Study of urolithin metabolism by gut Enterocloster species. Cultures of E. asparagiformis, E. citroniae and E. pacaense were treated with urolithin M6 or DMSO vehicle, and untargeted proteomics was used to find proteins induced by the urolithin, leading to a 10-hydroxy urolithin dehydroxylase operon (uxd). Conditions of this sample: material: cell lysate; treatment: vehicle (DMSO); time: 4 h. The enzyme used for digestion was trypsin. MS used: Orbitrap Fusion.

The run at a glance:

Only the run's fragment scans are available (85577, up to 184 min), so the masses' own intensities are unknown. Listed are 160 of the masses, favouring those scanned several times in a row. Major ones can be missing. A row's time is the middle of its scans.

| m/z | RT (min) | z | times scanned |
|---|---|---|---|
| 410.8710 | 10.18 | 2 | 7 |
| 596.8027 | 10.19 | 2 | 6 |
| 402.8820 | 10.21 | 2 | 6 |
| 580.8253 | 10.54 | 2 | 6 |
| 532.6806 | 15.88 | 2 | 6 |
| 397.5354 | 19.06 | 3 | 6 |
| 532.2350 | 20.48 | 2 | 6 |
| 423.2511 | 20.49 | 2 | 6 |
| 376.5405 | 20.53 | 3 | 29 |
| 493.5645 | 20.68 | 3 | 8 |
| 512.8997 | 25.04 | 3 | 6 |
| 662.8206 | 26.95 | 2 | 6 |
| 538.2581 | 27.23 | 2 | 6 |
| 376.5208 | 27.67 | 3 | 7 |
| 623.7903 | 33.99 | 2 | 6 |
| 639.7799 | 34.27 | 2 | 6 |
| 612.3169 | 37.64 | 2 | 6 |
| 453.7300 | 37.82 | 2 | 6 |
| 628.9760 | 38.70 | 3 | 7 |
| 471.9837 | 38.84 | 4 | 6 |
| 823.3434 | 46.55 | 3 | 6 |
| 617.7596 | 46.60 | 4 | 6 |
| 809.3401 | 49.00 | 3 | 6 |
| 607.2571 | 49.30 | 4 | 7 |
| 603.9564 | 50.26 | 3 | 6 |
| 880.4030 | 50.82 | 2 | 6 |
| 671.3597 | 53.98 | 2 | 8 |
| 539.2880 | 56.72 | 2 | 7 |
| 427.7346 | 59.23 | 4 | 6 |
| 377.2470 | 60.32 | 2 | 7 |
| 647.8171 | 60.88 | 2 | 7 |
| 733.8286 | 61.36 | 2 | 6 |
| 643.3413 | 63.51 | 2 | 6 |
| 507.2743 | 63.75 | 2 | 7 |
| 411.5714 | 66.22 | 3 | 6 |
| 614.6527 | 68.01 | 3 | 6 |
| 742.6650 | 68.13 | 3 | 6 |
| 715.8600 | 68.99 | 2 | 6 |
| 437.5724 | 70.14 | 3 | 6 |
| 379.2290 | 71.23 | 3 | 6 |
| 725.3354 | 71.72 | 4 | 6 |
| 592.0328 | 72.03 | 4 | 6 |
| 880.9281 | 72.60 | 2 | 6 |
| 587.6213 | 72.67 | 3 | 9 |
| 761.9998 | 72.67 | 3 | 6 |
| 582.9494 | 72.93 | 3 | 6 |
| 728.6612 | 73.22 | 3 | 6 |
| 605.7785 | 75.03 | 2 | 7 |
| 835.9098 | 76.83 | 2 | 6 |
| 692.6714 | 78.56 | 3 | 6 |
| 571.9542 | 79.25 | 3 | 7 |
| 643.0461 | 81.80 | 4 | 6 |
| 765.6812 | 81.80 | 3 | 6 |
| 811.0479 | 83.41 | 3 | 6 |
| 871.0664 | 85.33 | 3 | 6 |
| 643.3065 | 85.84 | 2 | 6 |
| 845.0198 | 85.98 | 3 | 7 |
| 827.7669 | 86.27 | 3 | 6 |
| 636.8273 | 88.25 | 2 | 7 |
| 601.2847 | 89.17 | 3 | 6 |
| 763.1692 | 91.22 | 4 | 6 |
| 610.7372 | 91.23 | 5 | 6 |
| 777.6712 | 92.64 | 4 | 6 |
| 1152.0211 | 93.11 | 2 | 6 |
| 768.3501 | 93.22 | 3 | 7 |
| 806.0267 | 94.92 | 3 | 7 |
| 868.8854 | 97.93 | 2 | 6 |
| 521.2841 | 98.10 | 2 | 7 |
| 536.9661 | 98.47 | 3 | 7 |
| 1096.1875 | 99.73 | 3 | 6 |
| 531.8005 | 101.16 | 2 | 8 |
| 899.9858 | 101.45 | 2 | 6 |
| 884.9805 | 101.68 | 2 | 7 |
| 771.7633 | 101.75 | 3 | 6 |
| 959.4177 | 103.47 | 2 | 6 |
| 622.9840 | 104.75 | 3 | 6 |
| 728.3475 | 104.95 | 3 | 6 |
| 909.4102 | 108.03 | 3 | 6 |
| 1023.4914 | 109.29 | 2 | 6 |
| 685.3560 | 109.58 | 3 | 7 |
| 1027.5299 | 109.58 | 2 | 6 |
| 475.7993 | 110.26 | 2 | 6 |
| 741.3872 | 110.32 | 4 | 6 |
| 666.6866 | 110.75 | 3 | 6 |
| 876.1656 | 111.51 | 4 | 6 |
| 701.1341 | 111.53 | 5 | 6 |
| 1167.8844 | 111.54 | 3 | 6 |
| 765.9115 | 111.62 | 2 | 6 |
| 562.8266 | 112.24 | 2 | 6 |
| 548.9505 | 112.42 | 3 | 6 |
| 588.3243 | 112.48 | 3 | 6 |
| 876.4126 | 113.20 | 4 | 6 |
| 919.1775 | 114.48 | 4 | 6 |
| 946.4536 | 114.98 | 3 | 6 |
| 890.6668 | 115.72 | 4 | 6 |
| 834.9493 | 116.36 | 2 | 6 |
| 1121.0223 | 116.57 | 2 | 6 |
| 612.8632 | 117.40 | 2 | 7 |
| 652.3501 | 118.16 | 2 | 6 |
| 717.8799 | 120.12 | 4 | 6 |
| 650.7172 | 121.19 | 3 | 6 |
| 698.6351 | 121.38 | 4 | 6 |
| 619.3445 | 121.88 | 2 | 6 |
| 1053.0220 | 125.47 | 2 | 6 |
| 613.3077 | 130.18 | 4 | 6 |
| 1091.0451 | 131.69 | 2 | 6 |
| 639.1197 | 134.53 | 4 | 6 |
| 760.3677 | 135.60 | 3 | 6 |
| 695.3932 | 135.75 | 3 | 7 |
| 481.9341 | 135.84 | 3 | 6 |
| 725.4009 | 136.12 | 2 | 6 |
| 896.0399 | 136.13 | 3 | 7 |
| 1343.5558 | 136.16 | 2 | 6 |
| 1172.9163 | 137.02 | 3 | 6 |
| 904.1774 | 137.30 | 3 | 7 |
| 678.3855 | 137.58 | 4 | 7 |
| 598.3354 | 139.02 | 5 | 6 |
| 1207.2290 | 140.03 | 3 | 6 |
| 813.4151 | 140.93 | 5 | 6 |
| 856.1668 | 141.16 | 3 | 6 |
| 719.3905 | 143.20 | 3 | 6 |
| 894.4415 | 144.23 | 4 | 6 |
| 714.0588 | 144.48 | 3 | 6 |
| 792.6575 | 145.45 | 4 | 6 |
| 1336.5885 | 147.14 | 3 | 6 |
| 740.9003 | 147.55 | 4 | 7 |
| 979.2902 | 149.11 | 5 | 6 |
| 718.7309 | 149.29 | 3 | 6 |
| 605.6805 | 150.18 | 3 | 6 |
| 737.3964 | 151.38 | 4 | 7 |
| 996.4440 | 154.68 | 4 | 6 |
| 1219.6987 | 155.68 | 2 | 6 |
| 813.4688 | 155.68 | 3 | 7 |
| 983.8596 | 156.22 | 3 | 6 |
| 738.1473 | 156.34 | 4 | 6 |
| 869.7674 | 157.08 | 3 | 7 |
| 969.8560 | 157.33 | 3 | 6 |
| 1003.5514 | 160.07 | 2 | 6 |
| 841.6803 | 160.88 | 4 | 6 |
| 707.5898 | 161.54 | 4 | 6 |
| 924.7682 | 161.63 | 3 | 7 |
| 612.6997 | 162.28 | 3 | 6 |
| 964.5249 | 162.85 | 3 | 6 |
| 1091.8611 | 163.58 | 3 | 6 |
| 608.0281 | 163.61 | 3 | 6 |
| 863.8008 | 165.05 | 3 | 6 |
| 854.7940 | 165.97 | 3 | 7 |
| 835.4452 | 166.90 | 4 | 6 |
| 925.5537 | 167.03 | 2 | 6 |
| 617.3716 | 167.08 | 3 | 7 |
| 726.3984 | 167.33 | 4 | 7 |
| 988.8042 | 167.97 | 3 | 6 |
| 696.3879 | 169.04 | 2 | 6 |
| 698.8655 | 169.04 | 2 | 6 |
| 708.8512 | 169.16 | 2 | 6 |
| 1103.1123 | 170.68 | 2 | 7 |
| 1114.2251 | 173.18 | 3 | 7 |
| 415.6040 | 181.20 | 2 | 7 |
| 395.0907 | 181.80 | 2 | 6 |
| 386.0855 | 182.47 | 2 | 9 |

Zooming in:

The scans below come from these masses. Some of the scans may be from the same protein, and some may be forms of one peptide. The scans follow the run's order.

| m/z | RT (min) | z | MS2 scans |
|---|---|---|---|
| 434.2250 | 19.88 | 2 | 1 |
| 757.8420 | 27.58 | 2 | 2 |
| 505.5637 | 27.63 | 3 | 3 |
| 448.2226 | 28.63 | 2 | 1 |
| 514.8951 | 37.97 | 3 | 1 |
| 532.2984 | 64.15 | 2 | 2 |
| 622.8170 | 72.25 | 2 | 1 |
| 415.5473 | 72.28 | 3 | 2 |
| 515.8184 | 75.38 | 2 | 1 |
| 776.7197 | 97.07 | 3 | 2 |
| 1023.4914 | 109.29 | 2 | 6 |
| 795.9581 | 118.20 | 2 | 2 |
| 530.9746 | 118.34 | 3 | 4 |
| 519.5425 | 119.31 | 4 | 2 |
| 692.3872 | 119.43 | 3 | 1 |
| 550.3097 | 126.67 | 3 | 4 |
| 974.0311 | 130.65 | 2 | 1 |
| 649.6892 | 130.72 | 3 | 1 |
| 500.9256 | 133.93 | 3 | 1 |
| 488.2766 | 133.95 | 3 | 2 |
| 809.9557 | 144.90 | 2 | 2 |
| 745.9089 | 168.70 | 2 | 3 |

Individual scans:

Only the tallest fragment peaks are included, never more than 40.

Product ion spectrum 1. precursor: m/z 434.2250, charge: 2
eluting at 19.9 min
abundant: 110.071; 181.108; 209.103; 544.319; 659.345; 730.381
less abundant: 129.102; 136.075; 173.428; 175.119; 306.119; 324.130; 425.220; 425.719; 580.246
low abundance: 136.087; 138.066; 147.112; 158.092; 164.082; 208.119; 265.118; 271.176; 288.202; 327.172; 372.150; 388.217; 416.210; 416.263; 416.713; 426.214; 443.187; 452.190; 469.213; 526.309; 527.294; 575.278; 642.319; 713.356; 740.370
Marked peaks:
- 110.071: imm. H
- 158.092: y1-NH3
- 175.119: y1
- 181.108: a2
- 209.103: b2
- 271.176: y2-NH3
- 288.202: y2
- 306.119: b3-H2O
- 324.130: b3
- 372.150: internal-DQQ
- 416.263: y3
- 425.220: p-H2O²⁺
- 425.719: p-H2O²⁺ 13C
- 443.187: internal-ADQQ
- 452.190: b4
- 526.309: y4-H2O
- 527.294: y4-NH3
- 544.319: y4
- 580.246: b5
- 642.319: y5-NH3
- 659.345: y5
- 713.356: y6-NH3
- 730.381: y6
Likeliest peptide: HADQQIR (prob. 0.99)
From: Large ribosomal subunit protein uL1 (rplA, A0A3E2V0V4, Enterocloster citroniae)

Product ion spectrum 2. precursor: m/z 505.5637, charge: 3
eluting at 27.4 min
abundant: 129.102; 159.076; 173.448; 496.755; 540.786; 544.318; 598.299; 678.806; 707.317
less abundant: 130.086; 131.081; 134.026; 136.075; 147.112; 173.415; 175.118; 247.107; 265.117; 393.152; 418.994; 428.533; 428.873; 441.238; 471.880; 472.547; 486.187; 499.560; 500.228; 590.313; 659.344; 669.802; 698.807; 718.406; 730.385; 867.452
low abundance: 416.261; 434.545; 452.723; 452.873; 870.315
Against scan 1, this peptide measures about 647.23 Da heavier. Shared peaks include scan 1's y1, y3, y4, y5 and y6.
Marked peaks:
- 131.081: a2
- 159.076: b2
- 175.118: y1
- 393.152: b7²⁺
- 416.261: y3
- 452.873: y11³⁺
- 471.880: y12³⁺
- 486.187: b9²⁺
- 499.560: p-H2O³⁺
- 540.786: y9²⁺
- 544.318: y4
- 598.299: y10²⁺
- 659.344: y5
- 669.802: y11-H2O²⁺
- 678.806: y11²⁺
- 698.807: y12-NH3²⁺
- 707.317: y12²⁺
- 730.385: y6
Likeliest peptide: TGC[+58.0055]DGRHADQQIR (prob. 0.90)
From: Large ribosomal subunit protein uL1 (rplA, A0A3E2V0V4, Enterocloster citroniae)

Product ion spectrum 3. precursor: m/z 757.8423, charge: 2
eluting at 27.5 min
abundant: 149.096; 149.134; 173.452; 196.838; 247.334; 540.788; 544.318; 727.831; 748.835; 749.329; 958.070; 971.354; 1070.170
Marked peaks:
- 540.788: y9²⁺
- 544.318: y4
- 748.835: p-H2O²⁺
- 749.329: p-NH3²⁺
- 971.354: b9
Likeliest peptide: TGC[+58.0055]DGRHADQQIR (prob. 0.60)
From: Large ribosomal subunit protein uL1 (rplA, A0A3E2V0V4, Enterocloster citroniae), if the peptide is right

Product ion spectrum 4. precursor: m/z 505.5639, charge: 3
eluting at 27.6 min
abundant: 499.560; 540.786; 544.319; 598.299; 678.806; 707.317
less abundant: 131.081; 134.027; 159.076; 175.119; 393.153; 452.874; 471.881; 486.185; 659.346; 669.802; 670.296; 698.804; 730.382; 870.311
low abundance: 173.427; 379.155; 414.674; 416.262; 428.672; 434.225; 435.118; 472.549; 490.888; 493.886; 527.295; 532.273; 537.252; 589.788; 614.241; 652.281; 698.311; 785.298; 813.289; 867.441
Same precursor as scan 2 and at about the same time. Shared peaks include that scan's y5, y6, y9²⁺, y10²⁺, y11²⁺, y11³⁺, y12²⁺ and y12³⁺.
Marked peaks:
- 131.081: a2
- 159.076: b2
- 175.119: y1
- 393.153: b7²⁺
- 416.262: y3
- 428.672: b8²⁺
- 434.225: y7²⁺
- 435.118: b4
- 452.874: y11³⁺
- 471.881: y12³⁺
- 486.185: b9²⁺
- 499.560: p-H2O³⁺
- 527.295: y4-NH3
- 532.273: y9-NH3²⁺
- 540.786: y9²⁺
- 544.319: y4
- 589.788: y10-NH3²⁺
- 598.299: y10²⁺
- 614.241: b11²⁺
- 659.346: y5
- 669.802: y11-H2O²⁺
- 670.296: y11-NH3²⁺
- 678.806: y11²⁺
- 698.311: y12-H2O²⁺
- 698.804: y12-NH3²⁺
- 707.317: y12²⁺
- 730.382: y6
- 785.298: b7
- 867.441: y7
Likeliest peptide: TGC[+58.0055]DGRHADQQIR (prob. 0.90)
From: Large ribosomal subunit protein uL1 (rplA, A0A3E2V0V4, Enterocloster citroniae)

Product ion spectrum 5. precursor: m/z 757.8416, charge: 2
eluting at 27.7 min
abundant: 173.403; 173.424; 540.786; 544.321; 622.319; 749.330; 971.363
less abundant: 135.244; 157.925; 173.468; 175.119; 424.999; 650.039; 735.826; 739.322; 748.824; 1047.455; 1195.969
The same neutral mass as scan 2, in a different charge state and at about the same time. The peaks in common include scan 2's y1, y4 and y9²⁺.
Marked peaks:
- 175.119: y1
- 540.786: y9²⁺
- 544.321: y4
- 748.824: p-H2O²⁺
- 749.330: p-NH3²⁺
- 971.363: b9
Likeliest peptide: TGC[+58.0055]DGRHADQQIR (prob. 0.90)
From: Large ribosomal subunit protein uL1 (rplA, A0A3E2V0V4, Enterocloster citroniae)

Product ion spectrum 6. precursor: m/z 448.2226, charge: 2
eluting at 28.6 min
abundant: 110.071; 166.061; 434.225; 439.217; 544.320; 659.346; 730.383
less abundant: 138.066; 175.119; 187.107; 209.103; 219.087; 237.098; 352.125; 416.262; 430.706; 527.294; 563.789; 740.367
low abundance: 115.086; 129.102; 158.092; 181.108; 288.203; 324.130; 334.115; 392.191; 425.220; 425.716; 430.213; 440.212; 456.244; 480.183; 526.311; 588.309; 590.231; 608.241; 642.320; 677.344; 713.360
Against scan 1, the neutral mass is about 28.00 Da heavier. Shared peaks include that scan's y1, y2, y3, y4, y5 and y6. Shifted by that mass: scan 1's b2 to 237.098, b3 to 352.125, b4 to 480.183, b5 to 608.241.
Marked peaks:
- 110.071: imm. H
- 138.066: a1
- 158.092: y1-NH3
- 166.061: b1
- 175.119: y1
- 209.103: a2
- 219.087: b2-H2O
- 237.098: b2
- 288.203: y2
- 324.130: a3
- 334.115: b3-H2O
- 352.125: b3
- 416.262: y3
- 439.217: p-H2O²⁺
- 480.183: b4
- 526.311: y4-H2O
- 527.294: y4-NH3
- 544.320: y4
- 590.231: b5-H2O
- 608.241: b5
- 642.320: y5-NH3
- 659.346: y5
- 713.360: y6-NH3
- 730.383: y6
Likeliest peptide: [+27.9949]-HADQQIR (prob. 0.85)
From: Large ribosomal subunit protein uL1 (rplA, A0A3E2V0V4, Enterocloster citroniae)

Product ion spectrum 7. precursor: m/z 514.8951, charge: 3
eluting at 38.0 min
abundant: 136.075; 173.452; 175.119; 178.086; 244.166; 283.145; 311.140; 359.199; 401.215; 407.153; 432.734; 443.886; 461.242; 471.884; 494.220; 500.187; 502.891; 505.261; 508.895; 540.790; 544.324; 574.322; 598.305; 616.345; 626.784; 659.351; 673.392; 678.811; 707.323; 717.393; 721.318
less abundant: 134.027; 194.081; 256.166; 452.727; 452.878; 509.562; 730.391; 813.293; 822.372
Marked peaks:
- 175.119: y1
- 407.153: b7²⁺
- 452.878: y11³⁺
- 471.884: y12³⁺
- 500.187: b9²⁺
- 508.895: p-H2O³⁺
- 540.790: y9²⁺
- 544.324: y4
- 598.305: y10²⁺
- 659.351: y5
- 678.811: y11²⁺
- 707.323: y12²⁺
- 730.391: y6
- 813.293: b7
Likeliest peptide: [+27.9949]-TGC[+58.0055]DGRHADQQIR (prob. 0.30); T[+27.9949]GC[+58.0055]DGRHADQQIR (prob. 0.05)
Localization is not certain.
From: Large ribosomal subunit protein uL1 (rplA, A0A3E2V0V4, Enterocloster citroniae), if the peptide is right

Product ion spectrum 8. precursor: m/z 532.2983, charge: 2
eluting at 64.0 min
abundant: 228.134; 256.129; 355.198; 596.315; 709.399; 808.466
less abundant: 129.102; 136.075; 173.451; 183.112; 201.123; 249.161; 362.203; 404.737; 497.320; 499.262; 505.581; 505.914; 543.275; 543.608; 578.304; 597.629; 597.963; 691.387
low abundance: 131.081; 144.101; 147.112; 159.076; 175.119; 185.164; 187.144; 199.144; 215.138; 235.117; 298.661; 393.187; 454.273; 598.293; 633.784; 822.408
Marked peaks:
- 129.102: y1-H2O
- 131.081: internal-GT-CO
- 147.112: y1
- 159.076: internal-GT
- 199.144: internal-VV
- 228.134: a3
- 235.117: internal-PH
- 256.129: b3
- 298.661: y6²⁺
- 355.198: b4
- 362.203: y4
- 393.187: internal-PHGT
- 404.737: y8²⁺
- 454.273: y9²⁺
- 499.262: y5
- 578.304: y6-H2O
- 596.315: y6
- 691.387: y7-H2O
- 709.399: y7
- 808.466: y8
Likeliest peptide: [+27.9949]-GAVVLPHGTGK (prob. 0.85)
From: Large ribosomal subunit protein uL1 (rplA, A0A3E2V0V4, Enterocloster citroniae)

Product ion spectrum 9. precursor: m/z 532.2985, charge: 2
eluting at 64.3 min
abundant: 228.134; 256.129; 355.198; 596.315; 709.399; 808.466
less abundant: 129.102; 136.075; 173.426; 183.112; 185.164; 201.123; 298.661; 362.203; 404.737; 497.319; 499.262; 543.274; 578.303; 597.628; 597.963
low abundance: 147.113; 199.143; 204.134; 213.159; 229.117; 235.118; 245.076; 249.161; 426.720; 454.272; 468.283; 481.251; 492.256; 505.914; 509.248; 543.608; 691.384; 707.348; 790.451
Same precursor as scan 8 and at about the same time. Shared peaks include that scan's y4, y5, y6, y6²⁺, y7, y8, y8²⁺ and y9²⁺.
Marked peaks:
- 129.102: y1-H2O
- 147.113: y1
- 185.164: internal-VL-CO
- 199.143: internal-VV
- 204.134: y2
- 213.159: internal-VL
- 228.134: a3
- 235.118: internal-PH
- 256.129: b3
- 298.661: y6²⁺
- 355.198: b4
- 362.203: y4
- 404.737: y8²⁺
- 454.272: y9²⁺
- 468.283: b5
- 481.251: y5-H2O
- 499.262: y5
- 578.303: y6-H2O
- 596.315: y6
- 691.384: y7-H2O
- 709.399: y7
- 790.451: y8-H2O
- 808.466: y8
Likeliest peptide: [+27.9949]-GAVVLPHGTGK (prob. 0.90)
From: Large ribosomal subunit protein uL1 (rplA, A0A3E2V0V4, Enterocloster citroniae)

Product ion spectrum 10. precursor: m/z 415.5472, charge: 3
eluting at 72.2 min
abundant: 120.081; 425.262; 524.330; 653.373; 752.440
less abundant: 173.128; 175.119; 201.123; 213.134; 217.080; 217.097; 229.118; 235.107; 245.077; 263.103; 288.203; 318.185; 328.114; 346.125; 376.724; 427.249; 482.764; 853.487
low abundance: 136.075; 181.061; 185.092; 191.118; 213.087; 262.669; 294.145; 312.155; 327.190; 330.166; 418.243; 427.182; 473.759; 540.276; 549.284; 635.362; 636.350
Marked peaks:
- 120.081: imm. F
- 173.128: internal-TV-CO
- 175.119: y1
- 201.123: internal-TV
- 213.134: y3²⁺
- 217.080: internal-DE-CO
- 229.118: internal-VE
- 235.107: a2
- 245.077: internal-DE
- 262.669: y4²⁺
- 263.103: b2
- 288.203: y2
- 312.155: internal-ETV-H2O
- 318.185: y5-H2O²⁺
- 327.190: y5²⁺
- 328.114: internal-DET-H2O
- 330.166: internal-ETV
- 346.125: internal-DET
- 376.724: y6²⁺
- 418.243: y7-H2O²⁺
- 425.262: y3
- 427.249: y7²⁺
- 482.764: y8-H2O²⁺
- 524.330: y4
- 540.276: y9-H2O²⁺
- 549.284: y9²⁺
- 635.362: y5-H2O
- 636.350: y5-NH3
- 653.373: y5
- 752.440: y6
- 853.487: y7
Likeliest peptide: FDETVEVHIR (prob. 0.99)
From: Large ribosomal subunit protein uL1 (rplA, A0A3E2V0V4, Enterocloster citroniae)

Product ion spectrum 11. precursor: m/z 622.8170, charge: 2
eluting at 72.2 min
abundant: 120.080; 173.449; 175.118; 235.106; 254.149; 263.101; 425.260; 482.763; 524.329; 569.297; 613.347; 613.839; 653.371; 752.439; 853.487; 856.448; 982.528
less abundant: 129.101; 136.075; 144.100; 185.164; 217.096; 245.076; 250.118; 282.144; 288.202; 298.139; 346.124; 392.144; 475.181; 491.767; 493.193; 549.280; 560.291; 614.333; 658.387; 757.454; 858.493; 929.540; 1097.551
The same neutral mass as scan 10, in a different charge state and at about the same time. The peaks in common include scan 10's y1, y2, y3, y4, y5, y6, y7 and y9²⁺.
Marked peaks:
- 120.080: imm. F
- 175.118: y1
- 235.106: a2
- 245.076: internal-DE
- 263.101: b2
- 288.202: y2
- 346.124: internal-DET
- 392.144: b3
- 425.260: y3
- 475.181: b4-H2O
- 482.763: y8-H2O²⁺
- 491.767: y8²⁺
- 493.193: b4
- 524.329: y4
- 549.280: y9²⁺
- 653.371: y5
- 752.439: y6
- 853.487: y7
- 982.528: y8
- 1097.551: y9
Likeliest peptide: FDETVEVHIR (prob. 0.99)
From: Large ribosomal subunit protein uL1 (rplA, A0A3E2V0V4, Enterocloster citroniae)

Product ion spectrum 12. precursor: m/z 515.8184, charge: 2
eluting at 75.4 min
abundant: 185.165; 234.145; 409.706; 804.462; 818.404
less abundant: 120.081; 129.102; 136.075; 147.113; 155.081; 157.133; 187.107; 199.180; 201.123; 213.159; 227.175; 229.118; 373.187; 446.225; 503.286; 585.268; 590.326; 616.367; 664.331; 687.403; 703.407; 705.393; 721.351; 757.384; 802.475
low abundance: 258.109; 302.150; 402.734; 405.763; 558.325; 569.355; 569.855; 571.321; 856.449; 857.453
Marked peaks:
- 120.081: imm. F
- 129.102: y1-H2O
- 147.113: y1
- 199.180: a2
- 227.175: b2
- 402.734: y7²⁺
- 558.325: y5
- 705.393: y6
- 804.462: y7
Likeliest peptide: ILVFAK[+58.0055]GPK (prob. 0.70)
From: Large ribosomal subunit protein uL1 (rplA, A0A3E2V0V4, Enterocloster citroniae), if the peptide is right

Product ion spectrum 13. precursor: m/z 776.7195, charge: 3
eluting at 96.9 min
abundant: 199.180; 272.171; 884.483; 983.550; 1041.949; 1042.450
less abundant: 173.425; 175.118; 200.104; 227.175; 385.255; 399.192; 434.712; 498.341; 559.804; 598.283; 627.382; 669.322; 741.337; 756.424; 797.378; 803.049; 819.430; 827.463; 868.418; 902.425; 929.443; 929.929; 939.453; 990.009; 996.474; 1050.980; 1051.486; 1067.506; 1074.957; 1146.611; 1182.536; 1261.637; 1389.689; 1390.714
Marked peaks:
- 175.118: y1
- 199.180: internal-LI-CO
- 200.104: internal-AQ
- 227.175: internal-LI
- 272.171: y2
- 385.255: y3
- 399.192: b8²⁺
- 434.712: b9²⁺
- 498.341: y4
- 598.283: b6
- 627.382: y5
- 669.322: b7
- 756.424: y6
- 797.378: b8
- 827.463: y7
- 868.418: b9
- 884.483: y8
- 939.453: b10
- 983.550: y9
- 996.474: b11
- 1067.506: b12
- 1146.611: y10
- 1182.536: b13
- 1261.637: y11
- 1389.689: y13
Likeliest peptide: GPKADEAQAAGADYVGAEELIPR (prob. 0.99)
From: Large ribosomal subunit protein uL1 (rplA, A0A3E2V0V4, Enterocloster citroniae)

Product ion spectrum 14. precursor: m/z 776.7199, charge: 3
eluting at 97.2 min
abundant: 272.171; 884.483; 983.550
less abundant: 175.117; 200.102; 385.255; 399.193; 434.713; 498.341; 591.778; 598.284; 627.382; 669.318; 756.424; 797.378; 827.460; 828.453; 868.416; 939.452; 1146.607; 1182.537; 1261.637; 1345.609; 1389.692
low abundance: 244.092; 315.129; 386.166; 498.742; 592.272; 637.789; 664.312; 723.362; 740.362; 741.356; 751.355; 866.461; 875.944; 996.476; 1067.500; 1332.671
Same precursor as scan 13 and at about the same time. Shared peaks include scan 13's y5, y6, y7, y8, y9, y10, y11 and y13.
Marked peaks:
- 175.117: y1
- 200.102: internal-AQ
- 244.092: internal-GAD
- 272.171: y2
- 315.129: internal-AGAD
- 385.255: y3
- 399.193: b8²⁺
- 434.713: b9²⁺
- 498.341: y4
- 498.742: b11²⁺
- 591.778: b13²⁺
- 598.284: b6
- 627.382: y5
- 669.318: b7
- 751.355: b16²⁺
- 756.424: y6
- 797.378: b8
- 827.460: y7
- 866.461: y8-H2O
- 868.416: b9
- 884.483: y8
- 939.452: b10
- 983.550: y9
- 996.476: b11
- 1067.500: b12
- 1146.607: y10
- 1182.537: b13
- 1261.637: y11
- 1332.671: y12
- 1345.609: b14
- 1389.692: y13
Likeliest peptide: GPKADEAQAAGADYVGAEELIPR (prob. 0.99)
From: Large ribosomal subunit protein uL1 (rplA, A0A3E2V0V4, Enterocloster citroniae)

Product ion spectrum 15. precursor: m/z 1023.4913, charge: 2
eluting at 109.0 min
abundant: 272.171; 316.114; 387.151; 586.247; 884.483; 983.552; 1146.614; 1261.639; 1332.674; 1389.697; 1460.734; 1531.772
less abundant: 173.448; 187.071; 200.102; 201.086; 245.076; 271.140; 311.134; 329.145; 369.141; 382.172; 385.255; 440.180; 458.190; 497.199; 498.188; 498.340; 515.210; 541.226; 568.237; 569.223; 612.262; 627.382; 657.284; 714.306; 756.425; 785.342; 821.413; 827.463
Against scan 13, this peptide measures about 282.17 Da lighter. Shared peaks include scan 13's y5, y6, y7, y8, y9, y10, y11 and y13. Moved by the same mass: that scan's b6 to 316.114 (b3 here), b7 to 387.151 (b4 here), b8 to 515.210 (b5 here), b9 to 586.247 (b6 here), b10 to 657.284 (b7 here).
Marked peaks:
- 187.071: b2
- 200.102: internal-AQ
- 201.086: internal-EA
- 245.076: internal-DE
- 271.140: internal-AQA
- 272.171: y2
- 311.134: internal-EAQ-H2O
- 316.114: b3
- 329.145: internal-EAQ
- 369.141: b4-H2O
- 385.255: y3
- 387.151: b4
- 497.199: b5-H2O
- 498.188: b5-NH3
- 498.340: y4
- 515.210: b5
- 568.237: b6-H2O
- 569.223: b6-NH3
- 586.247: b6
- 627.382: y5
- 657.284: b7
- 714.306: b8
- 756.425: y6
- 785.342: b9
- 821.413: y16-H2O²⁺
- 827.463: y7
- 884.483: y8
- 983.552: y9
- 1146.614: y10
- 1261.639: y11
- 1332.674: y12
- 1389.697: y13
- 1460.734: y14
- 1531.772: y15
Likeliest peptide: ADEAQAAGADYVGAEELIPR (prob. 0.99)
From: Large ribosomal subunit protein uL1 (rplA, A0A3E2V0V4, Enterocloster citroniae)

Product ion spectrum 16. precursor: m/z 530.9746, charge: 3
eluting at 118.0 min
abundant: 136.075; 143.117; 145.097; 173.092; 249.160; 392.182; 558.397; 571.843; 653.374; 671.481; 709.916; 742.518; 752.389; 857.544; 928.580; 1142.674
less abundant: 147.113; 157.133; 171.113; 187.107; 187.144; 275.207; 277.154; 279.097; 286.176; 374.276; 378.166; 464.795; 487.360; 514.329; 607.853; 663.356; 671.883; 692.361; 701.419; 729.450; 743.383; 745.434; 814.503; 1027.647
Marked peaks:
- 136.075: imm. Y
- 143.117: internal-VA-CO
- 145.097: a2
- 147.113: y1
- 171.113: internal-VA
- 173.092: b2
- 249.160: internal-LY-CO
- 275.207: y2
- 277.154: internal-LY
- 279.097: internal-YD
- 286.176: b3
- 374.276: y3
- 378.166: internal-YDV
- 392.182: internal-LYD
- 464.795: y9²⁺
- 487.360: y4
- 514.329: y10²⁺
- 558.397: y5
- 571.843: y11²⁺
- 653.374: y12²⁺
- 671.481: y6
- 709.916: y13²⁺
- 742.518: y7
- 745.434: y14²⁺
- 857.544: y8
- 928.580: y9
- 1027.647: y10
- 1142.674: y11
Likeliest peptide: TALYDVADAIALVKK (prob. 0.99)
From: Large ribosomal subunit protein uL1 (rplA, A0A3E2V0V4, Enterocloster citroniae)

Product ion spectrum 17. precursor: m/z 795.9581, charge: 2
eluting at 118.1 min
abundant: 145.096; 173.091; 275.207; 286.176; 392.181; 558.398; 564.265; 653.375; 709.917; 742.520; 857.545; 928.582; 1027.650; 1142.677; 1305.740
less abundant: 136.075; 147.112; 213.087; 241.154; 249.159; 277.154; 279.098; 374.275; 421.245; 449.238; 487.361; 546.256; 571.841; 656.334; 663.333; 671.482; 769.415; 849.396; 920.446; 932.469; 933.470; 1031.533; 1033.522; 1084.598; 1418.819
Same neutral mass as scan 16, at another charge and at about the same time. Recurring here: that scan's y7, y8, y9, y10, y11, y11²⁺, y12²⁺ and y13²⁺.
Marked peaks:
- 136.075: imm. Y
- 145.096: a2
- 147.112: y1
- 173.091: b2
- 249.159: internal-LY-CO
- 275.207: y2
- 277.154: internal-LY
- 279.098: internal-YD
- 286.176: b3
- 374.275: y3
- 392.181: internal-LYD
- 421.245: a4
- 449.238: b4
- 487.361: y4
- 546.256: b5-H2O
- 558.398: y5
- 564.265: b5
- 571.841: y11²⁺
- 653.375: y12²⁺
- 663.333: b6
- 671.482: y6
- 709.917: y13²⁺
- 742.520: y7
- 849.396: b8
- 857.545: y8
- 920.446: b9
- 928.582: y9
- 1027.650: y10
- 1033.522: b10
- 1142.677: y11
- 1305.740: y12
- 1418.819: y13
Likeliest peptide: TALYDVADAIALVKK (prob. 0.99)
From: Large ribosomal subunit protein uL1 (rplA, A0A3E2V0V4, Enterocloster citroniae)

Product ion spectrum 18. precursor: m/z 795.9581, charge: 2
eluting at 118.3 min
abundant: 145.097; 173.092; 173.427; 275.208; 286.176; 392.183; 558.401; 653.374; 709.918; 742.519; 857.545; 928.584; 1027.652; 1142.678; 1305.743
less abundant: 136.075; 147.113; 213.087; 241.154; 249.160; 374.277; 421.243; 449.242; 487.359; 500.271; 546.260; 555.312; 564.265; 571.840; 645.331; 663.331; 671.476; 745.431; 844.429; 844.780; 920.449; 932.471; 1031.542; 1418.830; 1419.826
Same precursor as scan 17 and at about the same time. Recurring here: scan 17's y9, y10, y11, y11²⁺, y12, y12²⁺, y13 and y13²⁺.
Marked peaks:
- 136.075: imm. Y
- 145.097: a2
- 147.113: y1
- 173.092: b2
- 275.208: y2
- 286.176: b3
- 374.277: y3
- 392.183: internal-LYD
- 421.243: a4
- 449.242: b4
- 487.359: y4
- 546.260: b5-H2O
- 558.401: y5
- 564.265: b5
- 571.840: y11²⁺
- 645.331: b6-H2O
- 653.374: y12²⁺
- 663.331: b6
- 671.476: y6
- 709.918: y13²⁺
- 742.519: y7
- 745.431: y14²⁺
- 857.545: y8
- 928.584: y9
- 1027.652: y10
- 1142.678: y11
- 1305.743: y12
- 1418.830: y13
- 1419.826: y13 13C
Likeliest peptide: TALYDVADAIALVKK (prob. 0.99)
From: Large ribosomal subunit protein uL1 (rplA, A0A3E2V0V4, Enterocloster citroniae)

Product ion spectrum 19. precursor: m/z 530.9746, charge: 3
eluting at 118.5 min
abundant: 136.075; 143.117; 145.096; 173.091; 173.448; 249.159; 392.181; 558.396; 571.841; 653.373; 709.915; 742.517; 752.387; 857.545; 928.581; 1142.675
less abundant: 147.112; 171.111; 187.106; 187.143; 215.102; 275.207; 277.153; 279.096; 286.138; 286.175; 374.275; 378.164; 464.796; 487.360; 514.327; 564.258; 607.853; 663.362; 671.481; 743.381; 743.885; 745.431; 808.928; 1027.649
Same precursor as scan 16 and at about the same time. Shared peaks include that scan's y9²⁺, y10, y10²⁺, y11, y11²⁺, y12²⁺, y13²⁺ and y14²⁺.
Marked peaks:
- 136.075: imm. Y
- 143.117: internal-VA-CO
- 145.096: a2
- 147.112: y1
- 171.111: internal-VA
- 173.091: b2
- 187.106: internal-DV-CO
- 215.102: internal-DV
- 249.159: internal-LY-CO
- 275.207: y2
- 277.153: internal-LY
- 279.096: internal-YD
- 286.138: internal-DVA
- 286.175: b3
- 374.275: y3
- 378.164: internal-YDV
- 392.181: internal-LYD
- 464.796: y9²⁺
- 487.360: y4
- 514.327: y10²⁺
- 558.396: y5
- 571.841: y11²⁺
- 653.373: y12²⁺
- 671.481: y6
- 709.915: y13²⁺
- 742.517: y7
- 745.431: y14²⁺
- 857.545: y8
- 928.581: y9
- 1027.649: y10
- 1142.675: y11
Likeliest peptide: TALYDVADAIALVKK (prob. 0.99)
From: Large ribosomal subunit protein uL1 (rplA, A0A3E2V0V4, Enterocloster citroniae)

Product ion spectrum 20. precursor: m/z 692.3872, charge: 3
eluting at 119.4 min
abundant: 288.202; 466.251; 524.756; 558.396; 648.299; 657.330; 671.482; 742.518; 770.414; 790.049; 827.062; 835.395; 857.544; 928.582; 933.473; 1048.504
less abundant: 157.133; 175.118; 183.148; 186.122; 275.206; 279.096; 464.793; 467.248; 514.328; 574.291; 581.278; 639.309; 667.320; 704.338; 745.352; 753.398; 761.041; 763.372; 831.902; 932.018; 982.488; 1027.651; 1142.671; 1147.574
Compared with scan 16, the neutral mass is about 484.24 Da heavier. Shared peaks include that scan's y6, y7, y8, y9, y9²⁺, y10, y10²⁺ and y11. Moved by the same mass: that scan's b2 to 657.330 (b6 here), b3 to 770.414 (b7 here).
Marked peaks:
- 186.122: a2
- 275.206: y2
- 279.096: internal-YD
- 464.793: y9²⁺
- 514.328: y10²⁺
- 524.756: b9²⁺
- 558.396: y5
- 574.291: b10²⁺
- 657.330: b6
- 667.320: b12²⁺
- 671.482: y6
- 742.518: y7
- 770.414: b7
- 857.544: y8
- 928.582: y9
- 933.473: b8
- 1027.651: y10
- 1048.504: b9
- 1142.671: y11
- 1147.574: b10
Likeliest peptide: NVDRTALYDVADAIALVKK (prob. 0.99)
From: Large ribosomal subunit protein uL1 (rplA, A0A3E2V0V4, Enterocloster citroniae)

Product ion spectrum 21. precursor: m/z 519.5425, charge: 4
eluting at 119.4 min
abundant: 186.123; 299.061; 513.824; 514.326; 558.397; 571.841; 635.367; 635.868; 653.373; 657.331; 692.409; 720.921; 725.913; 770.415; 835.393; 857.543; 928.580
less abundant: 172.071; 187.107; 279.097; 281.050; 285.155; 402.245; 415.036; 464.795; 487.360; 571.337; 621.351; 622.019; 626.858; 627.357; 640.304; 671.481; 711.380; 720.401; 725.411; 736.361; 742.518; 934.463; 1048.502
Same neutral mass as scan 20, in a different charge state and at about the same time. The peaks in common include scan 20's b9, y5, y6, y7, y8, y9, y9²⁺ and y10²⁺.
Marked peaks:
- 186.123: a2
- 279.097: internal-YD
- 464.795: y9²⁺
- 487.360: y4
- 514.326: y10²⁺
- 558.397: y5
- 571.841: y11²⁺
- 621.351: y17³⁺
- 640.304: b6-NH3
- 653.373: y12²⁺
- 657.331: b6
- 671.481: y6
- 742.518: y7
- 770.415: b7
- 857.543: y8
- 928.580: y9
- 1048.502: b9
Likeliest peptide: NVDRTALYDVADAIALVKK (prob. 0.99)
From: Large ribosomal subunit protein uL1 (rplA, A0A3E2V0V4, Enterocloster citroniae)

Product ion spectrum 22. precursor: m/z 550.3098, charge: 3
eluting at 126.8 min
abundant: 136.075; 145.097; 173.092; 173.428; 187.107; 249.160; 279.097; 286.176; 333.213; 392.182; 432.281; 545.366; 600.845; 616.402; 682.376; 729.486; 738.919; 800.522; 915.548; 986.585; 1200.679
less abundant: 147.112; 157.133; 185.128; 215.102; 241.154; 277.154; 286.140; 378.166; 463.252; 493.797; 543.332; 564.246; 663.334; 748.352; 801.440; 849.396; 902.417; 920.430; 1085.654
Against scan 16, this peptide measures about 58.01 Da heavier. Shared peaks include scan 16's b2, b3 and y1. Moved by the same mass: that scan's y2 to 333.213, y3 to 432.281, y4 to 545.366, y5 to 616.402, y6 to 729.486.
Marked peaks:
- 136.075: imm. Y
- 145.097: a2
- 147.112: y1
- 157.133: internal-AL-CO
- 173.092: b2
- 185.128: internal-AL
- 187.107: internal-DV-CO
- 215.102: internal-DV
- 249.160: internal-LY-CO
- 277.154: internal-LY
- 279.097: internal-YD
- 286.140: internal-DVA
- 286.176: b3
- 333.213: y2
- 378.166: internal-YDV
- 392.182: internal-LYD
- 432.281: y3
- 493.797: y9²⁺
- 543.332: y10²⁺
- 545.366: y4
- 600.845: y11²⁺
- 616.402: y5
- 663.334: b6
- 682.376: y12²⁺
- 729.486: y6
- 738.919: y13²⁺
- 800.522: y7
- 849.396: b8
- 902.417: b9-H2O
- 915.548: y8
- 920.430: b9
- 986.585: y9
- 1085.654: y10
- 1200.679: y11
Likeliest peptide: TALYDVADAIALVK[+58.0055]K (prob. 0.70); TALYDVADAIALVKK[+58.0055] (prob. 0.05)
Localization is not certain.
From: Large ribosomal subunit protein uL1 (rplA, A0A3E2V0V4, Enterocloster citroniae), if the peptide is right

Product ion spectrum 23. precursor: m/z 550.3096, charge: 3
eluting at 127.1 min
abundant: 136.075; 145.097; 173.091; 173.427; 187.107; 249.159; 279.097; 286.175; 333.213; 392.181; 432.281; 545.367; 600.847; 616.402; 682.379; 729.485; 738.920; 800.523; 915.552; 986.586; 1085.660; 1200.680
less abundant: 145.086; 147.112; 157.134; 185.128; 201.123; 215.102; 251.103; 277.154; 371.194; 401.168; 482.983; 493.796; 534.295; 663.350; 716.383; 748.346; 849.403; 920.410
Relative to scan 16, the neutral mass is about 58.01 Da heavier. Recurring here: that scan's b2, b3 and y1. Moved by the same mass: that scan's y2 to 333.213, y3 to 432.281, y4 to 545.367, y5 to 616.402, y6 to 729.485.
Marked peaks:
- 136.075: imm. Y
- 145.097: a2
- 147.112: y1
- 157.134: internal-AL-CO
- 173.091: b2
- 185.128: internal-AL
- 187.107: internal-DV-CO
- 215.102: internal-DV
- 249.159: internal-LY-CO
- 251.103: internal-YD-CO
- 277.154: internal-LY
- 279.097: internal-YD
- 286.175: b3
- 333.213: y2
- 371.194: internal-ADAI
- 392.181: internal-LYD
- 401.168: internal-DVAD
- 432.281: y3
- 493.796: y9²⁺
- 545.367: y4
- 600.847: y11²⁺
- 616.402: y5
- 682.379: y12²⁺
- 729.485: y6
- 738.920: y13²⁺
- 800.523: y7
- 849.403: b8
- 915.552: y8
- 986.586: y9
- 1085.660: y10
- 1200.680: y11
Likeliest peptide: TALYDVADAIALVK[+58.0055]K (prob. 0.70)
From: Large ribosomal subunit protein uL1 (rplA, A0A3E2V0V4, Enterocloster citroniae), if the peptide is right

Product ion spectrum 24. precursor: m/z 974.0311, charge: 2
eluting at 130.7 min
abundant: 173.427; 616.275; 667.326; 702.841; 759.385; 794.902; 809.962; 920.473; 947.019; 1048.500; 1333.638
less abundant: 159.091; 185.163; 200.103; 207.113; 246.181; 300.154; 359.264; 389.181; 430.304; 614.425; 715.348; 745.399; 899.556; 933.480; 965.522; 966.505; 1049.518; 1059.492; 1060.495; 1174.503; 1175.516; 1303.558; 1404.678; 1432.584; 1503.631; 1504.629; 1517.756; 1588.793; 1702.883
Against scan 20, this peptide measures about 128.09 Da lighter. The peaks in common include scan 20's b8, b9 and b12²⁺. Shifted by that mass: scan 20's y5 to 430.304 (y4 here), y7 to 614.425 (y6 here), y10 to 899.556 (y9 here).
Marked peaks:
- 246.181: y2
- 300.154: internal-DAI
- 359.264: y3
- 430.304: y4
- 614.425: y6
- 667.326: b12²⁺
- 702.841: b13²⁺
- 759.385: b14²⁺
- 794.902: b15²⁺
- 809.962: y15²⁺
- 899.556: y9
- 933.480: b8
- 965.522: p-NH3²⁺
- 1048.500: b9
- 1333.638: b12
- 1404.678: b13
- 1517.756: b14
- 1588.793: b15
Likeliest peptide: NVDRTALYDVADAIALVK (prob. 0.90)
From: Large ribosomal subunit protein uL1 (rplA, A0A3E2V0V4, Enterocloster citroniae)

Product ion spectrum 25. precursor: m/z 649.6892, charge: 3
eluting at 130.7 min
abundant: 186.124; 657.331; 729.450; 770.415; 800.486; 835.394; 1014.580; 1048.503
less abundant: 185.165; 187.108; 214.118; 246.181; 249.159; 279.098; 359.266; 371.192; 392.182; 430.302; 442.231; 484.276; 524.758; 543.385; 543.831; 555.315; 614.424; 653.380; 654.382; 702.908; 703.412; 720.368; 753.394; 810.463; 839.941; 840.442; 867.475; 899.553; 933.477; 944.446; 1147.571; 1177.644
The same neutral mass as scan 24, in a different charge state and at about the same time. The peaks in common include scan 24's b8, b9, y2, y3, y4, y6 and y9.
Marked peaks:
- 186.124: a2
- 214.118: b2
- 246.181: y2
- 279.098: internal-YD
- 359.266: y3
- 371.192: internal-ADAI
- 392.182: internal-LYD
- 430.302: y4
- 524.758: b9²⁺
- 543.385: y5
- 614.424: y6
- 657.331: b6
- 729.450: y7
- 753.394: b7-NH3
- 770.415: b7
- 800.486: y8
- 867.475: y16²⁺
- 899.553: y9
- 933.477: b8
- 1014.580: y10
- 1048.503: b9
- 1147.571: b10
- 1177.644: y11
Likeliest peptide: NVDRTALYDVADAIALVK (prob. 0.99)
From: Large ribosomal subunit protein uL1 (rplA, A0A3E2V0V4, Enterocloster citroniae)

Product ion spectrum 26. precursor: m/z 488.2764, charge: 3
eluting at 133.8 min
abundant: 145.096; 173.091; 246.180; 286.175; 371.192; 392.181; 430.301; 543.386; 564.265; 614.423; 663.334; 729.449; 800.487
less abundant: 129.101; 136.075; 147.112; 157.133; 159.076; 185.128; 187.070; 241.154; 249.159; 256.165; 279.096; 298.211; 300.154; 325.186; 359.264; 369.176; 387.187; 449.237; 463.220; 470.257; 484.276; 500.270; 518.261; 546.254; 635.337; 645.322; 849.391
Against scan 17, this peptide measures about 128.09 Da lighter. The peaks in common include scan 17's b2, b3, b4, b5, b6, b8 and y1. Shifted by that mass: that scan's y3 to 246.180 (y2 here), y4 to 359.264 (y3 here), y5 to 430.301 (y4 here), y6 to 543.386 (y5 here), y7 to 614.423 (y6 here).
Marked peaks:
- 129.101: y1-H2O
- 136.075: imm. Y
- 145.096: a2
- 147.112: y1
- 157.133: internal-AL-CO
- 159.076: internal-AD-CO
- 173.091: b2
- 185.128: internal-AL
- 187.070: internal-AD
- 246.180: y2
- 256.165: internal-AIA
- 279.096: internal-YD
- 286.175: b3
- 298.211: internal-IAL
- 300.154: internal-DAI
- 359.264: y3
- 371.192: internal-ADAI
- 392.181: internal-LYD
- 430.301: y4
- 449.237: b4
- 463.220: internal-ALYD
- 543.386: y5
- 546.254: b5-H2O
- 564.265: b5
- 614.423: y6
- 635.337: a6
- 645.322: b6-H2O
- 663.334: b6
- 729.449: y7
- 800.487: y8
- 849.391: b8
Likeliest peptide: TALYDVADAIALVK (prob. 0.99)
From: Large ribosomal subunit protein uL1 (rplA, A0A3E2V0V4, Enterocloster citroniae)

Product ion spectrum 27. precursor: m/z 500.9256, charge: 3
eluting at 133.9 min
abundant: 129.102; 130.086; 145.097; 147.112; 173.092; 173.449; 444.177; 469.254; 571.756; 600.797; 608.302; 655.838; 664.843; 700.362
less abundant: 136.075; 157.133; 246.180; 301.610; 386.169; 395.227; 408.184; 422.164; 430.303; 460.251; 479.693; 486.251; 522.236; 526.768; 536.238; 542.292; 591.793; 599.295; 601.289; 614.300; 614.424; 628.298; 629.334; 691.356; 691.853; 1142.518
Compared with scan 26, the neutral mass is about 37.95 Da heavier. Recurring here: that scan's b2, y1, y2, y4 and y6.
Marked peaks:
- 129.102: y1-H2O
- 130.086: y1-NH3
- 136.075: imm. Y
- 145.097: a2
- 147.112: y1
- 173.092: b2
- 246.180: y2
- 430.303: y4
- 460.251: y9-H2O²⁺
- 469.254: y9²⁺
- 526.768: y10²⁺
- 599.295: y11-H2O²⁺
- 608.302: y11²⁺
- 614.424: y6
- 655.838: y12-H2O²⁺
- 664.843: y12²⁺
- 691.356: y13-H2O²⁺
- 691.853: y13-NH3²⁺
- 700.362: y13²⁺
- 1142.518: b11
Likeliest peptide: TALYDVADAIALVK with a calcium ion in place of two protons (+37.947 Da); the site is not settled (prob. 0.90)
From: Large ribosomal subunit protein uL1 (rplA, A0A3E2V0V4, Enterocloster citroniae)

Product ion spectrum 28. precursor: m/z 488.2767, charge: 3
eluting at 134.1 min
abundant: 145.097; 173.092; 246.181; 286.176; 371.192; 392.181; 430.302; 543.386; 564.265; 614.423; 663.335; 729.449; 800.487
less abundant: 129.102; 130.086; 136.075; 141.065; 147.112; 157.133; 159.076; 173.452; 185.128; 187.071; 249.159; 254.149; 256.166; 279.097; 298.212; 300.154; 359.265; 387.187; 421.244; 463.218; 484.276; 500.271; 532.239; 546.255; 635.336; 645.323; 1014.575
The same precursor as scan 26 and at about the same time. Shared peaks include that scan's y1, y2, y3, y4, y5, y6, y7 and y8.
Marked peaks:
- 129.102: y1-H2O
- 130.086: y1-NH3
- 136.075: imm. Y
- 145.097: a2
- 147.112: y1
- 157.133: internal-AL-CO
- 159.076: internal-AD-CO
- 173.092: b2
- 185.128: internal-AL
- 187.071: internal-AD
- 246.181: y2
- 256.166: internal-AIA
- 279.097: internal-YD
- 286.176: b3
- 298.212: internal-IAL
- 300.154: internal-DAI
- 359.265: y3
- 371.192: internal-ADAI
- 392.181: internal-LYD
- 430.302: y4
- 463.218: internal-ALYD
- 543.386: y5
- 546.255: b5-H2O
- 564.265: b5
- 614.423: y6
- 635.336: a6
- 645.323: b6-H2O
- 663.335: b6
- 729.449: y7
- 800.487: y8
- 1014.575: y10
Likeliest peptide: TALYDVADAIALVK (prob. 0.99)
From: Large ribosomal subunit protein uL1 (rplA, A0A3E2V0V4, Enterocloster citroniae)

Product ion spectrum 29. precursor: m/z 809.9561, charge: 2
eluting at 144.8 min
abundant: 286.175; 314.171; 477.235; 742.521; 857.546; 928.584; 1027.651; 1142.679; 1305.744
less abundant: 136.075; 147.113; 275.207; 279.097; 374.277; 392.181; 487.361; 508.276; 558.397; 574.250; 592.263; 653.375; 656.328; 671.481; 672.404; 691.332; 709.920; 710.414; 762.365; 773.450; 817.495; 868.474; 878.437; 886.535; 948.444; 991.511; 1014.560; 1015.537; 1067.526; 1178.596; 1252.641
Relative to scan 16, the neutral mass is about 28.00 Da heavier. The peaks in common include scan 16's y6, y7, y8, y9, y10, y11, y12²⁺ and y13²⁺. Moved by the same mass: scan 16's b3 to 314.171.
Marked peaks:
- 136.075: imm. Y
- 147.113: y1
- 275.207: y2
- 279.097: internal-YD
- 286.175: a3
- 314.171: b3
- 374.277: y3
- 392.181: internal-LYD
- 477.235: b4
- 487.361: y4
- 558.397: y5
- 574.250: b5-H2O
- 592.263: b5
- 653.375: y12²⁺
- 671.481: y6
- 691.332: b6
- 709.920: y13²⁺
- 742.521: y7
- 762.365: b7
- 857.546: y8
- 928.584: y9
- 1027.651: y10
- 1142.679: y11
- 1305.744: y12
Likeliest peptide: [+27.9949]-TALYDVADAIALVKK (prob. 0.90)
From: Large ribosomal subunit protein uL1 (rplA, A0A3E2V0V4, Enterocloster citroniae)

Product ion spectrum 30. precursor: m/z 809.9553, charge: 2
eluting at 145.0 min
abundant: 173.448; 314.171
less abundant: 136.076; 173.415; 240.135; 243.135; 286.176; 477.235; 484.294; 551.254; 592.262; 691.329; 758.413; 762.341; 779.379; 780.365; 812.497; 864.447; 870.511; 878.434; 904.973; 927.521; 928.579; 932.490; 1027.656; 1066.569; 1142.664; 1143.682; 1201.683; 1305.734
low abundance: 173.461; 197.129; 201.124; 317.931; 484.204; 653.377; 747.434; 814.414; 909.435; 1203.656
Marked peaks:
- 136.076: imm. Y
- 286.176: a3
- 314.171: b3
- 477.235: b4
- 592.262: b5
- 653.377: y12²⁺
- 691.329: b6
- 928.579: y9
- 1027.656: y10
- 1142.664: y11
- 1305.734: y12
Likeliest peptide: [+27.9949]-TALYDVADAIALVKK (prob. 0.35)
From: Large ribosomal subunit protein uL1 (rplA, A0A3E2V0V4, Enterocloster citroniae), if the peptide is right

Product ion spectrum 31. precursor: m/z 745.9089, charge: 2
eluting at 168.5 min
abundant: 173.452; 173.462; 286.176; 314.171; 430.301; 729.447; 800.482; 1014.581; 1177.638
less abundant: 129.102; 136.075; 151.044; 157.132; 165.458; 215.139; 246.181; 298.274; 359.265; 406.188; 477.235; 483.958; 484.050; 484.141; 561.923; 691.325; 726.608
Against scan 28, the neutral mass is about 27.99 Da heavier. Shared peaks include scan 28's y2, y3, y4, y7, y8 and y10. Moved by the same mass: that scan's b3 to 314.171, b6 to 691.325.
Marked peaks:
- 129.102: y1-H2O
- 136.075: imm. Y
- 246.181: y2
- 286.176: a3
- 314.171: b3
- 359.265: y3
- 430.301: y4
- 477.235: b4
- 691.325: b6
- 729.447: y7
- 800.482: y8
- 1014.581: y10
- 1177.638: y11
Likeliest peptide: [+27.9949]-TALYDVADAIALVK (prob. 0.90)
From: Large ribosomal subunit protein uL1 (rplA, A0A3E2V0V4, Enterocloster citroniae)

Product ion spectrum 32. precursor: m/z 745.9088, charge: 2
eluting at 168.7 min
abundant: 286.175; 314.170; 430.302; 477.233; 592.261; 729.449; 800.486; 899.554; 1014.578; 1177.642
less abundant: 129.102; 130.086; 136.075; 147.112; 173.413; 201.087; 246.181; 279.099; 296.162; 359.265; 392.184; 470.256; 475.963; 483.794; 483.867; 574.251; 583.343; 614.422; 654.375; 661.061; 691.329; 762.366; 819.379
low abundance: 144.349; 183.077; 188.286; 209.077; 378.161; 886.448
Same precursor as scan 31 and at about the same time. Recurring here: scan 31's b6, y2, y3, y4, y7, y8, y10 and y11.
Marked peaks:
- 129.102: y1-H2O
- 130.086: y1-NH3
- 136.075: imm. Y
- 147.112: y1
- 183.077: b2-H2O
- 201.087: b2
- 246.181: y2
- 279.099: internal-YD
- 286.175: a3
- 296.162: b3-H2O
- 314.170: b3
- 359.265: y3
- 430.302: y4
- 477.233: b4
- 574.251: b5-H2O
- 592.261: b5
- 614.422: y6
- 691.329: b6
- 729.449: y7
- 762.366: b7
- 800.486: y8
- 899.554: y9
- 1014.578: y10
- 1177.642: y11
Likeliest peptide: [+27.9949]-TALYDVADAIALVK (prob. 0.90)
From: Large ribosomal subunit protein uL1 (rplA, A0A3E2V0V4, Enterocloster citroniae)

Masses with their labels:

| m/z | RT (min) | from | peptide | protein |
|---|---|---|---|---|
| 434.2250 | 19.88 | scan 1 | HADQQIR | rplA |
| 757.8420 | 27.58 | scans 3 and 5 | TGC[+58.0055]DGRHADQQIR | rplA |
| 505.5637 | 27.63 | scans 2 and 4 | TGC[+58.0055]DGRHADQQIR | rplA |
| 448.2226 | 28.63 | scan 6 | [+27.9949]-HADQQIR | rplA |
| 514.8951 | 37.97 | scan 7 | [+27.9949]-TGC[+58.0055]DGRHADQQIR (only a guess) | rplA, if the peptide is right |
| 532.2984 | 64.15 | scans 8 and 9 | [+27.9949]-GAVVLPHGTGK | rplA |
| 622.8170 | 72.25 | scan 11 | FDETVEVHIR | rplA |
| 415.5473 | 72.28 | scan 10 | FDETVEVHIR | rplA |
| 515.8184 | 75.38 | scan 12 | ILVFAK[+58.0055]GPK (uncertain) | rplA, if the peptide is right |
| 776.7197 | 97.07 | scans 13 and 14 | GPKADEAQAAGADYVGAEELIPR | rplA |
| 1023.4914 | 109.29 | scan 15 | ADEAQAAGADYVGAEELIPR | rplA |
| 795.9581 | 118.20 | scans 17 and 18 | TALYDVADAIALVKK | rplA |
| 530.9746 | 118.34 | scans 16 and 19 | TALYDVADAIALVKK | rplA |
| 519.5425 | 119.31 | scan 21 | NVDRTALYDVADAIALVKK | rplA |
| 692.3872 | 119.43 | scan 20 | NVDRTALYDVADAIALVKK | rplA |
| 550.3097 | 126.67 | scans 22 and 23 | TALYDVADAIALVK[+58.0055]K (uncertain) | rplA, if the peptide is right |
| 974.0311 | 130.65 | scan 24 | NVDRTALYDVADAIALVK | rplA |
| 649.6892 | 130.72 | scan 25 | NVDRTALYDVADAIALVK | rplA |
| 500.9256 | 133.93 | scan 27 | TALYDVADAIALVK with a calcium ion in place of two protons (+37.947 Da) (unlocalised) | rplA |
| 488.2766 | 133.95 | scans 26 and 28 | TALYDVADAIALVK | rplA |
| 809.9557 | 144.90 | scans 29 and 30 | [+27.9949]-TALYDVADAIALVKK | rplA |
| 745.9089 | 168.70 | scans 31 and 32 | [+27.9949]-TALYDVADAIALVK | rplA |

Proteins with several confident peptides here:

- Scans 1, 2, 4, 5, 6, 8, 9, 10, 11, 13, 14, 15, 16, 17, 18, 19, 20, 21, 24, 25, 26, 27, 28, 29, 31 and 32: 10 peptides of Large ribosomal subunit protein uL1 (rplA, A0A3E2V0V4, Enterocloster citroniae). These scans cover residues 13-31, 37-70 and 80-102 of its 231 residues. Scans 3, 7, 12, 22, 23 and 30 may belong here too.